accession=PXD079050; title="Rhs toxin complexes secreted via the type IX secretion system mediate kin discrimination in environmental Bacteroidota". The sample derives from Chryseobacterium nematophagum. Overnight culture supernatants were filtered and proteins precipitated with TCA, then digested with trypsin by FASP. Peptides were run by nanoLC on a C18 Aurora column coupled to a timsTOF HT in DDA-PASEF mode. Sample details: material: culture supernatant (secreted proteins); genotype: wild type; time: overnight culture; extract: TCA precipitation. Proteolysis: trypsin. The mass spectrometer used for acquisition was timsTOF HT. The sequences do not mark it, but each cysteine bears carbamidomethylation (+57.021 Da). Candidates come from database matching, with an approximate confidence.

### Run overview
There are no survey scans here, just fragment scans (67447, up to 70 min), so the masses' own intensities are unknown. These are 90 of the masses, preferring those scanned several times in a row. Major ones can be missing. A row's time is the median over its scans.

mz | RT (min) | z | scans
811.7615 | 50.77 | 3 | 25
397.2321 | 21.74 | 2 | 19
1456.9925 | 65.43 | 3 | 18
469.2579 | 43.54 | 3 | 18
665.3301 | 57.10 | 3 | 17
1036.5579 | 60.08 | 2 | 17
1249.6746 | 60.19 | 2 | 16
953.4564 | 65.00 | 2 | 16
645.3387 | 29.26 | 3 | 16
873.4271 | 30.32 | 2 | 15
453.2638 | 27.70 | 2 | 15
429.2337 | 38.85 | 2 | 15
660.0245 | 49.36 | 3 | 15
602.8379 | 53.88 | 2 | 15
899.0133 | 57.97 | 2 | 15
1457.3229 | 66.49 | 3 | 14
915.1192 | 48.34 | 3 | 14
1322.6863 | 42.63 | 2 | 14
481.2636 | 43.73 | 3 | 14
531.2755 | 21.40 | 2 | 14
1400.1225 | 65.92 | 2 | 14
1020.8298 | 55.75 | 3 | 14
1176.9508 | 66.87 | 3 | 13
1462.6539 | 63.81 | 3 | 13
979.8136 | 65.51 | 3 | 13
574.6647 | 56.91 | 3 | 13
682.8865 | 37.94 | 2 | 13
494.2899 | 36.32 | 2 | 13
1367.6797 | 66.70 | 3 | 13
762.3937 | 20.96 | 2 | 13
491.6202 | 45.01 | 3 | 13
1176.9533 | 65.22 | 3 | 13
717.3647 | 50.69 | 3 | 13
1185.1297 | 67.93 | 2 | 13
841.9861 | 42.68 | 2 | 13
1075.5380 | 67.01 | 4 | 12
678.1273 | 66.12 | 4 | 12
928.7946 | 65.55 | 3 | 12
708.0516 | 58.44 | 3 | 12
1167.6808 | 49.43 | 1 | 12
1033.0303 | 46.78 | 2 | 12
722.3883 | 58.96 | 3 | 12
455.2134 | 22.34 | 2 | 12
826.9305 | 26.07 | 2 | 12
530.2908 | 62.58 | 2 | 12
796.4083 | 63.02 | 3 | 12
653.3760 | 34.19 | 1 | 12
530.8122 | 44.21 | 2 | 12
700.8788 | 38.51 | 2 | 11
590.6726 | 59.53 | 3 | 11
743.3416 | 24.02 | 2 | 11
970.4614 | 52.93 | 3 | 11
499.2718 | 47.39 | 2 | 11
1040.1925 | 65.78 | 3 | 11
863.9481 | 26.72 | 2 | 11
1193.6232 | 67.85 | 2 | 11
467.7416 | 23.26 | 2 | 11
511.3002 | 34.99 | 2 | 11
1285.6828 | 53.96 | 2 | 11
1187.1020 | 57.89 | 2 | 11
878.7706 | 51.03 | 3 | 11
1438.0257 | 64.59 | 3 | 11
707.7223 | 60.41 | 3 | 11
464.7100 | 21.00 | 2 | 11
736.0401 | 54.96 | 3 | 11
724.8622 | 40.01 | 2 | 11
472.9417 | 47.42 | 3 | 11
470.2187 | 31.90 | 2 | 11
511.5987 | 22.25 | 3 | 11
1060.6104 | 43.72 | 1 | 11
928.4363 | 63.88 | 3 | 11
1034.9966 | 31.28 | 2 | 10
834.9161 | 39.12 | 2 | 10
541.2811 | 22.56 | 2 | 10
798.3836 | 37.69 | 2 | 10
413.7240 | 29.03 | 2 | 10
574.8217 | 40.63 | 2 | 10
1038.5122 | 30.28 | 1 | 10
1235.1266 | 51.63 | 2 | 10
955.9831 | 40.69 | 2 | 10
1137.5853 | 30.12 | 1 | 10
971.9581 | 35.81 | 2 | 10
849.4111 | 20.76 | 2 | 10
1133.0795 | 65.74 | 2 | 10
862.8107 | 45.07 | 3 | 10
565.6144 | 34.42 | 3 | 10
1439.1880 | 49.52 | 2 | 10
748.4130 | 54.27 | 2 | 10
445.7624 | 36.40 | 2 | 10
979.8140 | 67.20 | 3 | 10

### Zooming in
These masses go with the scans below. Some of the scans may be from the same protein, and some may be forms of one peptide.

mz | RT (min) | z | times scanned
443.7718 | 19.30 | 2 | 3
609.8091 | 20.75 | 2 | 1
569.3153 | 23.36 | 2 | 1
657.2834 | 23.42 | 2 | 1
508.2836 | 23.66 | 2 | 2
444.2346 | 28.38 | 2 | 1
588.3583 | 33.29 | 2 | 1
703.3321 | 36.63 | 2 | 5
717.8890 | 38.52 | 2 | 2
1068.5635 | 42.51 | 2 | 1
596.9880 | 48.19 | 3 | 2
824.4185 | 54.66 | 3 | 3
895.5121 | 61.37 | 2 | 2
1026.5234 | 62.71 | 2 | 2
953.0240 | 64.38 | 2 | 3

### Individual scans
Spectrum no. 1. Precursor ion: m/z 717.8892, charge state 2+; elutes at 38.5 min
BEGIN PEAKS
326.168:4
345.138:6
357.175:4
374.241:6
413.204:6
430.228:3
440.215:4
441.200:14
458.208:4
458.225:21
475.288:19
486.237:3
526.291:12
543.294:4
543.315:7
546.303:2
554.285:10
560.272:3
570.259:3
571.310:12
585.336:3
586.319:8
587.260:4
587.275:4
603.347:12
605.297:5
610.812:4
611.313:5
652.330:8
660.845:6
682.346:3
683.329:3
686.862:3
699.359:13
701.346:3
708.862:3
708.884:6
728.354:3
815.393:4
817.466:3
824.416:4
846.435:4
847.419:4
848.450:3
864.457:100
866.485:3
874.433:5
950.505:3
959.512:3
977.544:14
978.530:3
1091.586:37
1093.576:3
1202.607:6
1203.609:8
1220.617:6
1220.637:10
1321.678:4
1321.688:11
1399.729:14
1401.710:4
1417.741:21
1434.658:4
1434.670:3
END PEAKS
Fragment annotation: 326.168 [b3-H2O], 345.138 [int. TEN], 357.175 [int. ENL], 374.241 [y4], 430.228 [a4], 440.215 [b4-H2O], 441.200 [b4-NH3], 458.225 [b4], 475.288 [y5], 543.315 [a5], 554.285 [b5-NH3], 571.310 [b5], 585.336 [y6-H2O], 586.319 [y6-NH3], 603.347 [y6], 610.812 [y11 2+], 611.313 [y11 2+ M+1], 652.330 [y12-H2O 2+], 701.346 [b6-NH3], 708.884 [p-H2O 2+], 815.393 [b7-NH3], 864.457 [y8], 977.544 [y9], 1091.586 [y10], 1203.609 [y11-NH3], 1321.678 [y12]
Plausible peptides:
#1 LTENLFNQTGGIK | very high, 99%

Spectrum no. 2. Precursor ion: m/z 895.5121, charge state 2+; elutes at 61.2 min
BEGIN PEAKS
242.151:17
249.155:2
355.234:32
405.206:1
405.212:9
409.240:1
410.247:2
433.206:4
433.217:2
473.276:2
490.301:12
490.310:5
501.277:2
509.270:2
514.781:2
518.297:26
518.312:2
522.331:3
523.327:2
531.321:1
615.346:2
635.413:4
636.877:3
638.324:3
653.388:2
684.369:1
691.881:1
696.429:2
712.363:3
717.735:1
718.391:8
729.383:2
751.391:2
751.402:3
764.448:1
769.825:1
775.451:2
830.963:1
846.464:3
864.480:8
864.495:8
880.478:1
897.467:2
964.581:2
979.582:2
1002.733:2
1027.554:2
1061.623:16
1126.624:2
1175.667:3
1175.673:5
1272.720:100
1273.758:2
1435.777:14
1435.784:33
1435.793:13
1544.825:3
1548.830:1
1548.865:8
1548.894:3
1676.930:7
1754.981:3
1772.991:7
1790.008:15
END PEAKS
Fragment annotation: 242.151 [b2], 355.234 [b3], 405.212 [int. QIY], 409.240 [y3], 490.301 [a4], 501.277 [b4-NH3], 509.270 [int. PNPVT], 518.297 [b4], 522.331 [y4], 531.321 [y9 2+], 615.346 [b5], 635.413 [y5], 653.388 [int. PVTEIL], 712.363 [b6-NH3], 718.391 [y12 2+], 729.383 [b6], 764.448 [y6], 964.581 [y8], 1061.623 [y9], 1175.667 [y10], 1272.720 [y11], 1435.784 [y12], 1544.825 [b13], 1548.865 [y13], 1676.930 [y14], 1790.008 [p]
Plausible peptides:
#1 IQIYPNPVTEILYVK | very high, 99%

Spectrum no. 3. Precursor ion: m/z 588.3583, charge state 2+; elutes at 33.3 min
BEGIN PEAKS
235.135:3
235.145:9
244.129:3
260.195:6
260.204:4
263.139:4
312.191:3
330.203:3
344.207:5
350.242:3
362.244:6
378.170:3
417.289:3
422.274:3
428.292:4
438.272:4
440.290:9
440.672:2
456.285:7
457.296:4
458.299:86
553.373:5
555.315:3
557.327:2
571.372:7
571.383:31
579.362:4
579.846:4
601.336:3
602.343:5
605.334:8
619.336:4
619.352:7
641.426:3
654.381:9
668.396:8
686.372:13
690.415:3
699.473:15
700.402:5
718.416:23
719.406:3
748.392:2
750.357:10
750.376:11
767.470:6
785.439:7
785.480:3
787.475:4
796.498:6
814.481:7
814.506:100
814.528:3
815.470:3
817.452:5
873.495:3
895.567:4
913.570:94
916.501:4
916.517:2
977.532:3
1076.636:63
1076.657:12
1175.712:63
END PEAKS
Fragment annotation: 235.145 [a2], 244.129 [int. DK], 260.195 [y2], 263.139 [b2], 312.191 [int. IPT], 350.242 [y6 2+], 378.170 [int. YVD], 440.290 [y4-H2O], 456.285 [int. VDKI], 457.296 [y8 2+], 458.299 [y4], 553.373 [y5-H2O], 571.383 [y5], 579.846 [p-NH3 2+], 605.334 [b5], 699.473 [y6], 700.402 [b6-H2O], 718.416 [b6], 787.475 [a7], 796.498 [y7-H2O], 814.506 [y7], 815.470 [b7], 895.567 [y8-H2O], 913.570 [y8], 916.517 [b8], 1076.636 [y9], 1175.712 [p]
Plausible peptides:
#1 VYVDKIPTLK | very high, 99%

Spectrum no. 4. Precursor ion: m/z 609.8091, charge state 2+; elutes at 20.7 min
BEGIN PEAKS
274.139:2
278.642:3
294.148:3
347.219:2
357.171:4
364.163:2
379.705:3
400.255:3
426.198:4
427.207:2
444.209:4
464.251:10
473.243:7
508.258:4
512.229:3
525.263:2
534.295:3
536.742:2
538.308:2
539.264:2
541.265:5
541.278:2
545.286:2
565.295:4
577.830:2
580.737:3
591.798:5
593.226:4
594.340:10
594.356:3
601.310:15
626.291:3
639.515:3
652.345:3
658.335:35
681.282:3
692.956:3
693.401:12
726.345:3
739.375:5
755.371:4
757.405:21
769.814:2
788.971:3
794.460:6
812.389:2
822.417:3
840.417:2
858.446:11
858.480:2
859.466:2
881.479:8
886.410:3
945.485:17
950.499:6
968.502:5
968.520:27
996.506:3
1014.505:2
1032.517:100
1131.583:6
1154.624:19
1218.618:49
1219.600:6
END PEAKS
Fragment annotation: 274.139 [b3], 294.148 [y2], 400.255 [y4-CH4SO], 444.209 [b5-H2O], 464.251 [y4], 473.243 [y9 2+], 601.310 [y5], 658.335 [y6], 693.401 [y7-CH4SO], 755.371 [b8], 757.405 [y7], 812.389 [b9], 858.446 [y8], 881.479 [y9-CH4SO], 945.485 [y9], 968.520 [y10-CH4SO], 1014.505 [y10-H2O], 1032.517 [y10], 1131.583 [y11], 1218.618 [p]
Plausible peptides:
#1 SVSSTVGHGLM(ox)K | very high, 99%

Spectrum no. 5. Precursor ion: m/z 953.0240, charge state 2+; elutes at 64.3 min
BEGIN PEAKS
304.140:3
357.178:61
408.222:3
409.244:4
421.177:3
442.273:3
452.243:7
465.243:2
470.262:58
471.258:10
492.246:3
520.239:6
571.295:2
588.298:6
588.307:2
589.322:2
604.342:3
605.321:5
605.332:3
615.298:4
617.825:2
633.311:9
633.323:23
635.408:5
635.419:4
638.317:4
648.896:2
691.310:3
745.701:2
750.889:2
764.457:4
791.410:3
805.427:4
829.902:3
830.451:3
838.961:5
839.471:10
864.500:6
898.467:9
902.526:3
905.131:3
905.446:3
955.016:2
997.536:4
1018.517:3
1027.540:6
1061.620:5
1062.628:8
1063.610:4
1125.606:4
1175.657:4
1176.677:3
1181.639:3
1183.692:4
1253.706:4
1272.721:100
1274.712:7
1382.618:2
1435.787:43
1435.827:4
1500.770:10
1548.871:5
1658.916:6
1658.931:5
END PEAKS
Relative to scan 2, this peptide measures about 115.02 Da heavier. The peaks in common include that scan's y3, y5, y6, y9, y10, y11, y12 and y13. Shifted by that mass: that scan's b2 to 357.178 (b3 here), b3 to 470.262 (b4 here), b4 to 633.323 (b5 here).
Fragment annotation: 357.178 [b3], 408.222 [int. PNPV], 409.244 [y3], 452.243 [b4-H2O], 470.262 [b4], 605.332 [a5], 633.323 [b5], 635.408 [y5], 638.317 [int. PNPVTE], 764.457 [y6], 830.451 [y14-NH3 2+], 838.961 [y14 2+], 1061.620 [y9], 1175.657 [y10], 1272.721 [y11], 1435.787 [y12], 1548.871 [y13], 1658.916 [y14-H2O]
Plausible peptides:
#1 DIQIYPNPVTEILYVK | very high, 99%

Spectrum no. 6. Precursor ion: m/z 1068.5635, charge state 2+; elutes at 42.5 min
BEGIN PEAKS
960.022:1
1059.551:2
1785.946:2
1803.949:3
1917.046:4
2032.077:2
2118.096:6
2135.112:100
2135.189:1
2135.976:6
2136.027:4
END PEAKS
Fragment annotation: 1059.551 [p-H2O 2+], 1785.946 [b15-H2O], 1803.949 [b15], 1917.046 [b16]
Plausible peptides:
#1 LKLTNEEYKEIQNSIINS | low, 60%

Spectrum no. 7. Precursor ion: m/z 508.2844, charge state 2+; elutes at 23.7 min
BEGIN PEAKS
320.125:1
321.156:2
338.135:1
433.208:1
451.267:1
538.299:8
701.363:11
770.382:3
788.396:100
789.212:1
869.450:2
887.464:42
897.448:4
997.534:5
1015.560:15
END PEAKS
Fragment annotation: 320.125 [int. SYS-H2O], 321.156 [y2-NH3], 338.135 [int. SYS], 451.267 [y3], 538.299 [y4], 701.363 [y5], 770.382 [y6-H2O], 788.396 [y6], 869.450 [y7-H2O], 887.464 [y7], 1015.560 [p]
Plausible peptides:
#1 KVSYSIYR | very high, 99%

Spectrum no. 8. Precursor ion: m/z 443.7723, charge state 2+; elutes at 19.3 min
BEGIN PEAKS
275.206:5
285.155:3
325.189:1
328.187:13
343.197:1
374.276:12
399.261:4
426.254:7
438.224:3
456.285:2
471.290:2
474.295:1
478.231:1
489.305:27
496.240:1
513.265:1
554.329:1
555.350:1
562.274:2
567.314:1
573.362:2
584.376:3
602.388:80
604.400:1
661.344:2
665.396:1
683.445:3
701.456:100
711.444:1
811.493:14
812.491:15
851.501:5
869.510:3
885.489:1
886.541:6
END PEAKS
Fragment annotation: 275.206 [y2], 285.155 [b3], 328.187 [int. VLD], 343.197 [int. DVK], 374.276 [y3], 456.285 [int. LDVK], 471.290 [y4-H2O], 489.305 [y4], 496.240 [b5-NH3], 513.265 [b5], 584.376 [y5-H2O], 602.388 [y5], 683.445 [y6-H2O], 701.456 [y6], 812.491 [y7-NH3], 886.541 [p]
Plausible peptides:
#1 GQVLDVKK | very high, 99%

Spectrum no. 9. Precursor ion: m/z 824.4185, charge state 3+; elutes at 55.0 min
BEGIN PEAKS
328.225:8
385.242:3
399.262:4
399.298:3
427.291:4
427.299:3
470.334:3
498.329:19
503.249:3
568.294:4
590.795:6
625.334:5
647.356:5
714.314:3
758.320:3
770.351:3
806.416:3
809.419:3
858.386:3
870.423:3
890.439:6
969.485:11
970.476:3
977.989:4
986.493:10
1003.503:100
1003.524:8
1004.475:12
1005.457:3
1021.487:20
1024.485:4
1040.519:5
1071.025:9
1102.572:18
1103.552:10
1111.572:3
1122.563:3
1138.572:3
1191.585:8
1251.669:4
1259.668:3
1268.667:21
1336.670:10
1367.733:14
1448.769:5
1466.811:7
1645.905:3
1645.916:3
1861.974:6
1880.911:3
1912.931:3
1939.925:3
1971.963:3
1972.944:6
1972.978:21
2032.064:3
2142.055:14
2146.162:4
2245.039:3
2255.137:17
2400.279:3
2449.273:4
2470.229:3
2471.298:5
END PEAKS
Fragment annotation: none
Plausible peptides: no confident match
A peptide near this m/z would explain some peaks: TLIVAPQTAGCVGVVPMQCLQVK, charge 3, m/z 823.76; its peaks: 328.225 [b3], 427.291 [b4], 498.329 [b5], 647.356 [y5], 1003.503 [y8], 1102.572 [y9], 1268.667 [b13], 1367.733 [b14], 1466.811 [b15]

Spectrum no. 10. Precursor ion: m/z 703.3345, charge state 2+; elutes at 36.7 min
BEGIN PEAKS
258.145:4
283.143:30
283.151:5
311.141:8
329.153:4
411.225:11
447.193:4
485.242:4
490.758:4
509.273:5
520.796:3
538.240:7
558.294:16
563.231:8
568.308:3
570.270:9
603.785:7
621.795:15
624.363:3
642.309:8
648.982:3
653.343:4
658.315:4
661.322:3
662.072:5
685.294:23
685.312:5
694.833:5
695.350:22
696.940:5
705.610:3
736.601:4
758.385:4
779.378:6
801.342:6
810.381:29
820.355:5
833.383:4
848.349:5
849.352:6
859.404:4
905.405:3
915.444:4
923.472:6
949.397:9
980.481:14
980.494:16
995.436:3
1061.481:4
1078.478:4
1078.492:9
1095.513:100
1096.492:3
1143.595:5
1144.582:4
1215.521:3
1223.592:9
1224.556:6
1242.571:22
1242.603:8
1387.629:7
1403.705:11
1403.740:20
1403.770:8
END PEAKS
Fragment annotation: 283.143 [a2], 311.141 [b2], 411.225 [y3], 558.294 [y4], 695.350 [y5], 810.381 [y6], 923.472 [y7], 980.481 [y8], 1223.592 [y10-H2O]
Plausible peptides:
#1 YFNGIDHFYTK picked at isotope +1 | high, 90%

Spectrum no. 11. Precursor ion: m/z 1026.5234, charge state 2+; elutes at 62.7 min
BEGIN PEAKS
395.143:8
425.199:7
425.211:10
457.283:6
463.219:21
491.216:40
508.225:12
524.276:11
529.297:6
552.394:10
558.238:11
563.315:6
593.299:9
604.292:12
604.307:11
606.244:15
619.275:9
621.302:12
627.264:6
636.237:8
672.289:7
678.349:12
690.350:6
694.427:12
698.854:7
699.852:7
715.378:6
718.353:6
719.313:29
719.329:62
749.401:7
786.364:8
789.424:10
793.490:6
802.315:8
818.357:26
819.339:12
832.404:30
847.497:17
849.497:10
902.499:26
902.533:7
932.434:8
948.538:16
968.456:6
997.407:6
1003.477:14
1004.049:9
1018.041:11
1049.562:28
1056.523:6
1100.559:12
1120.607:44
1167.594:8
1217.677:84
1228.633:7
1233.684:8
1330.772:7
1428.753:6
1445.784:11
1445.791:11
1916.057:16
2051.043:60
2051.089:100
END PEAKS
Fragment annotation: 558.238 [b5], 672.289 [b6], 789.424 [y7], 802.315 [b7-NH3], 819.339 [b7], 902.499 [y8], 932.434 [b8], 1003.477 [b9], 1049.562 [y9], 1120.607 [y10], 1233.684 [y11]
Plausible peptides:
#1 IAEDENFIAFLDAM(ox)PLVK | high, 90%

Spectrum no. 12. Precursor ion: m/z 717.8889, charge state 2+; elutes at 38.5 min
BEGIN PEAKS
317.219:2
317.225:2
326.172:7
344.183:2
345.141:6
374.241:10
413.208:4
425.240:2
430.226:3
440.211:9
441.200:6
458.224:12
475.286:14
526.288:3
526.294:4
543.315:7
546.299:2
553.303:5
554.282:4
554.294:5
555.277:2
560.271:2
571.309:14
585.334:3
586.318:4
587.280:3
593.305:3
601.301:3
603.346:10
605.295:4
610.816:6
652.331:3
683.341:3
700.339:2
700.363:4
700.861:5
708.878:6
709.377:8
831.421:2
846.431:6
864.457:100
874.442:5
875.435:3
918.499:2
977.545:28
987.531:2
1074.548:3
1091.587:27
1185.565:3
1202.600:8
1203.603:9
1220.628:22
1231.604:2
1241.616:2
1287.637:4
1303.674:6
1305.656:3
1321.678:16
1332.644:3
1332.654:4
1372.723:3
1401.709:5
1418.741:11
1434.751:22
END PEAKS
Same precursor as scan 1 and at about the same time. Shared peaks include that scan's y4, y5, y6, y8, y9, y10, y11 2+ and y12.
Fragment annotation: 317.219 [y3], 326.172 [b3-H2O], 344.183 [b3], 345.141 [int. TEN], 374.241 [y4], 440.211 [b4-H2O], 441.200 [b4-NH3], 458.224 [b4], 475.286 [y5], 543.315 [a5], 546.299 [y10 2+], 553.303 [b5-H2O], 554.282 [b5-NH3], 571.309 [b5], 585.334 [y6-H2O], 586.318 [y6-NH3], 603.346 [y6], 610.816 [y11 2+], 652.331 [y12-H2O 2+], 700.363 [b6-H2O], 708.878 [p-H2O 2+], 709.377 [p-NH3 2+], 864.457 [y8], 977.545 [y9], 1074.548 [y10-NH3], 1091.587 [y10], 1203.603 [y11-NH3], 1220.628 [y11], 1303.674 [y12-H2O], 1321.678 [y12], 1434.751 [p]
Plausible peptides:
#1 LTENLFNQTGGIK | very high, 99%

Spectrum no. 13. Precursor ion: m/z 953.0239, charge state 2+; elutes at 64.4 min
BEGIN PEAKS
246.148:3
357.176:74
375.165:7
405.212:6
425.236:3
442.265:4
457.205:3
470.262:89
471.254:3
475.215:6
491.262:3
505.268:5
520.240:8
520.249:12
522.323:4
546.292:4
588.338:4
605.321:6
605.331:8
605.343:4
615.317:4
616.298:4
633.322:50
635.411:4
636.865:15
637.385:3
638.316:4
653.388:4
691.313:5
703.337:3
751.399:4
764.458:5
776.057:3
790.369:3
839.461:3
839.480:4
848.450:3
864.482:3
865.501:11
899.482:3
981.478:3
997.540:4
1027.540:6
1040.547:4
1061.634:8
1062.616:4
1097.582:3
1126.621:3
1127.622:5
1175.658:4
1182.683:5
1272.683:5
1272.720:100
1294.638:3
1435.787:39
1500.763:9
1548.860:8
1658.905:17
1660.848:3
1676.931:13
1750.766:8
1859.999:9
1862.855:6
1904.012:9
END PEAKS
Same precursor as scan 5 and at about the same time. Recurring here: that scan's b5, y5, y6, y9, y10, y11, y12 and y13.
Fragment annotation: 357.176 [b3], 375.165 [int. YPN], 405.212 [int. QIY], 442.265 [a4], 470.262 [b4], 522.323 [y4], 588.338 [y10 2+], 605.331 [a5], 615.317 [b5-H2O], 616.298 [b5-NH3], 633.322 [b5], 635.411 [y5], 636.865 [y11 2+], 638.316 [int. PNPVTE], 653.388 [int. PVTEIL], 764.458 [y6], 865.501 [y7], 1040.547 [b9], 1061.634 [y9], 1175.658 [y10], 1272.720 [y11], 1435.787 [y12], 1548.860 [y13], 1658.905 [y14-H2O], 1676.931 [y14]
Plausible peptides:
#1 DIQIYPNPVTEILYVK | very high, 99%

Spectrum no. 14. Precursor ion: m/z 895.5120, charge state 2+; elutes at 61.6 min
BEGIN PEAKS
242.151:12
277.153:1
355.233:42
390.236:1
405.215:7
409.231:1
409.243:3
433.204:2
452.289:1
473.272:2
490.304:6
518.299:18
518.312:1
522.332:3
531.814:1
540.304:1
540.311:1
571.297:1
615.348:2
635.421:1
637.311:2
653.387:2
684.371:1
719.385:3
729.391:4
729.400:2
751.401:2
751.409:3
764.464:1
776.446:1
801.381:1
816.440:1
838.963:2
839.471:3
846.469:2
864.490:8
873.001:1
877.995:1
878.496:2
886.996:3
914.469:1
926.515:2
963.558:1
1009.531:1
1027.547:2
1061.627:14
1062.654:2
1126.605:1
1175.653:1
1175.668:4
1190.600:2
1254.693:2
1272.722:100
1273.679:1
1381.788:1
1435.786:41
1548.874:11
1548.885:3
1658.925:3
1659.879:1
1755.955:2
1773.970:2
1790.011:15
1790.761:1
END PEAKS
The same precursor as scan 2 and at about the same time. Recurring here: scan 2's y4, y5, y6, y9, y10, y11, y12 and y13.
Fragment annotation: 242.151 [b2], 277.153 [int. IY], 355.233 [b3], 405.215 [int. QIY], 409.243 [y3], 490.304 [a4], 518.299 [b4], 522.332 [y4], 540.304 [int. PVTEI], 615.348 [b5], 635.421 [y5], 653.387 [int. PVTEIL], 729.391 [b6], 764.464 [y6], 838.963 [y14 2+], 839.471 [y14 2+ M+1], 886.996 [p-NH3 2+], 1009.531 [b9-NH3], 1061.627 [y9], 1175.668 [y10], 1254.693 [y11-H2O], 1272.722 [y11], 1381.788 [b12], 1435.786 [y12], 1548.874 [y13], 1658.925 [y14-H2O], 1659.879 [y14-NH3], 1790.011 [p]
Plausible peptides:
#1 IQIYPNPVTEILYVK | very high, 99%

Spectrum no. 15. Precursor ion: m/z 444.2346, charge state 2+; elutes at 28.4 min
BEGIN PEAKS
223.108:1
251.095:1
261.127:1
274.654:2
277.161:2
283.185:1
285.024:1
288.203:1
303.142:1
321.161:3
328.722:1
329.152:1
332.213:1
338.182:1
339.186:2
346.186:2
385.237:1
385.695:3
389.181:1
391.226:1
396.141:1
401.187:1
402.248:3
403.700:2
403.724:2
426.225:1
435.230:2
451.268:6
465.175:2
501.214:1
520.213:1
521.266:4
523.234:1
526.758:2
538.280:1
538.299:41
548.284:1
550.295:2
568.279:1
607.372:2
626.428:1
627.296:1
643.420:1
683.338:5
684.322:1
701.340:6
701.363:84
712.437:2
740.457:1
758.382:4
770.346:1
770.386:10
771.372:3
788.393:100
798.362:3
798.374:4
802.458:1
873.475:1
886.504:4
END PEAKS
Compared with scan 7, the neutral mass is about 128.10 Da lighter. The peaks in common include scan 7's y3, y4, y5 and y6.
Fragment annotation: 321.161 [y2-NH3], 338.182 [y2], 385.695 [y6-H2O 2+], 435.230 [p-H2O 2+], 451.268 [y3], 521.266 [y4-NH3], 538.299 [y4], 550.295 [b5], 701.363 [y5], 770.386 [y6-H2O], 771.372 [y6-NH3], 788.393 [y6]
Plausible peptides:
#1 VSYSIYR | very high, 99%

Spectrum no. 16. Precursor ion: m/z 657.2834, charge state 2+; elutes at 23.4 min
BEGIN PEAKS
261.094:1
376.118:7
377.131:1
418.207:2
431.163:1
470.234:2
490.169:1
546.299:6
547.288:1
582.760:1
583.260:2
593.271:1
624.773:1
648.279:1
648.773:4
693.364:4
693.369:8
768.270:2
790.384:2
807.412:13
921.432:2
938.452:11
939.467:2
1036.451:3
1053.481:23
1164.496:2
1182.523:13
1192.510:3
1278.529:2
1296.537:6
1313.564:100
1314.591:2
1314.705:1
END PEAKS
Fragment annotation: 376.118 [b3], 418.207 [y3], 546.299 [y4], 582.760 [y9-H2O 2+], 583.260 [y9-H2O 2+ M+1], 648.279 [p-H2O 2+], 648.773 [p-NH3 2+], 693.369 [y5], 768.270 [b6], 790.384 [y6-NH3], 807.412 [y6], 921.432 [y7-NH3], 938.452 [y7], 1036.451 [y8-NH3], 1053.481 [y8], 1182.523 [y9], 1313.564 [p]
Plausible peptides:
#1 MEDMNFKNER | very high, 99%

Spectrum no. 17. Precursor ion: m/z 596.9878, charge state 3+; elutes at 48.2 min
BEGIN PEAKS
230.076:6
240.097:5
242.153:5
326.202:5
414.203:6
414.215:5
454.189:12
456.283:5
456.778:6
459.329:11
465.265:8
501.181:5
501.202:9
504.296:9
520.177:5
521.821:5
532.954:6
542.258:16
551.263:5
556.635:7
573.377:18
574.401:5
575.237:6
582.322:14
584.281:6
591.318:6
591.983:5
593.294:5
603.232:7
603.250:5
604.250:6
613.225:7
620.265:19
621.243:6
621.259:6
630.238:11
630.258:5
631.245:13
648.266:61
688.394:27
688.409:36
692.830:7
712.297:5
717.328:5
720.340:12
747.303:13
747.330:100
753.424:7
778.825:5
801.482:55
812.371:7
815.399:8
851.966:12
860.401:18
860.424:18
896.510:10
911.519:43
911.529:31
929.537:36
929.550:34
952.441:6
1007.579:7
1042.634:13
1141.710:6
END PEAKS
Fragment annotation: 521.821 [y9 2+], 591.318 [p-NH3 3+], 860.424 [b8], 929.550 [y8], 1042.634 [y9]
Plausible peptides:
#1 GNSIIDM(ox)LKIRGGWGR | low, 60%

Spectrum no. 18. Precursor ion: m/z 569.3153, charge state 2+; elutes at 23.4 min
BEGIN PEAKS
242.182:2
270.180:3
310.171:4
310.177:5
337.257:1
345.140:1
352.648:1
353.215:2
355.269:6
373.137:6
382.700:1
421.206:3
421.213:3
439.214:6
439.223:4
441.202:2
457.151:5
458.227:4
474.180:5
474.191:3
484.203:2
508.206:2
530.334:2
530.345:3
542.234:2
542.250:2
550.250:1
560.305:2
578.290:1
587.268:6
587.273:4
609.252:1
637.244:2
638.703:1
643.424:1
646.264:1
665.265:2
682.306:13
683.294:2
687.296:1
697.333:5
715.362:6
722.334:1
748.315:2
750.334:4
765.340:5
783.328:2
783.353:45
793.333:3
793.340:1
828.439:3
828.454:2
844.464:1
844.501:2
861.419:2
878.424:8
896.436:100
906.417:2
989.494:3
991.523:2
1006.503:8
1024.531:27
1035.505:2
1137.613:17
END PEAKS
Fragment annotation: 242.182 [b2], 310.177 [y2], 337.257 [b3-H2O], 345.140 [int. TNE], 355.269 [b3], 373.137 [int. NEE], 421.206 [y3-H2O], 439.223 [y3], 458.227 [int. LTNE], 474.180 [int. TNEE], 550.250 [y4-H2O], 560.305 [p-H2O 2+], 665.265 [y5-NH3], 682.306 [y5], 765.340 [y6-H2O], 783.353 [y6], 828.439 [b7], 878.424 [y7-H2O], 896.436 [y7], 991.523 [b8], 1006.503 [y8-H2O], 1024.531 [y8], 1137.613 [p]
Plausible peptides:
#1 LKLTNEEYK | very high, 99%

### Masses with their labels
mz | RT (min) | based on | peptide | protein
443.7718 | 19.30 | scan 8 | GQVLDVKK | T9SS C-terminal target domain-containing protein (A0A3M7LG42)
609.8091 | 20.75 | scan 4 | SVSSTVGHGLM(ox)K | Diphosphomevalonate decarboxylase (A0A3M7LBT9)
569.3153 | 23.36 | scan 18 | LKLTNEEYK | HIT family protein (A0A3M7LCQ4)
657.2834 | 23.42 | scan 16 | MEDMNFKNER | HIT family protein (A0A3M7LCQ4)
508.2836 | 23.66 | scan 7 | KVSYSIYR | T9SS C-terminal target domain-containing protein (A0A3M7LG42)
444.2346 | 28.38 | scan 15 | VSYSIYR | T9SS C-terminal target domain-containing protein (A0A3M7LG42)
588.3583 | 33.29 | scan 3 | VYVDKIPTLK | L-type lectin-like domain-containing protein (A0A3M7L9A3)
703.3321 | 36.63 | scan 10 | YFNGIDHFYTK picked at isotope +1 | MACPF domain-containing protein (A0A3M7LDU7)
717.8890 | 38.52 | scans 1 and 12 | LTENLFNQTGGIK | L-type lectin-like domain-containing protein (A0A3M7L9A3)
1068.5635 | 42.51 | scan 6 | LKLTNEEYKEIQNSIINS (uncertain) | HIT family protein (A0A3M7LCQ4), if the peptide is right
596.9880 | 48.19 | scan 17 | GNSIIDM(ox)LKIRGGWGR (uncertain) | SusC/RagA family TonB-linked outer membrane protein (A0A3M7TIA1), if the peptide is right
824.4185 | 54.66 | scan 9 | unknown | -
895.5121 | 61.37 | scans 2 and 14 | IQIYPNPVTEILYVK | T9SS C-terminal target domain-containing protein (A0A3M7LG42)
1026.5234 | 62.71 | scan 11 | IAEDENFIAFLDAM(ox)PLVK | HIT family protein (A0A3M7LCQ4)
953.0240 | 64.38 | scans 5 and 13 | DIQIYPNPVTEILYVK | T9SS C-terminal target domain-containing protein (A0A3M7LG42)

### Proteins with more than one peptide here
- Scans 1, 3 and 12: 2 peptides of L-type lectin-like domain-containing protein (D1632_17705, A0A3M7L9A3). These scans cover residues 52-64 and 260-269 of its 888 residues.
- Scans 2, 5, 7, 8, 13, 14 and 15: 5 peptides of T9SS C-terminal target domain-containing protein (D1632_03715, A0A3M7LG42). These scans cover residues 224-239, 244-251 and 290-297 of its 301 residues.
- Scans 11, 16 and 18: 3 peptides of HIT family protein (D1632_04690, A0A3M7LCQ4). These scans cover residues 18-35 and 102-120 of its 129 residues. Scan 6 may belong here too.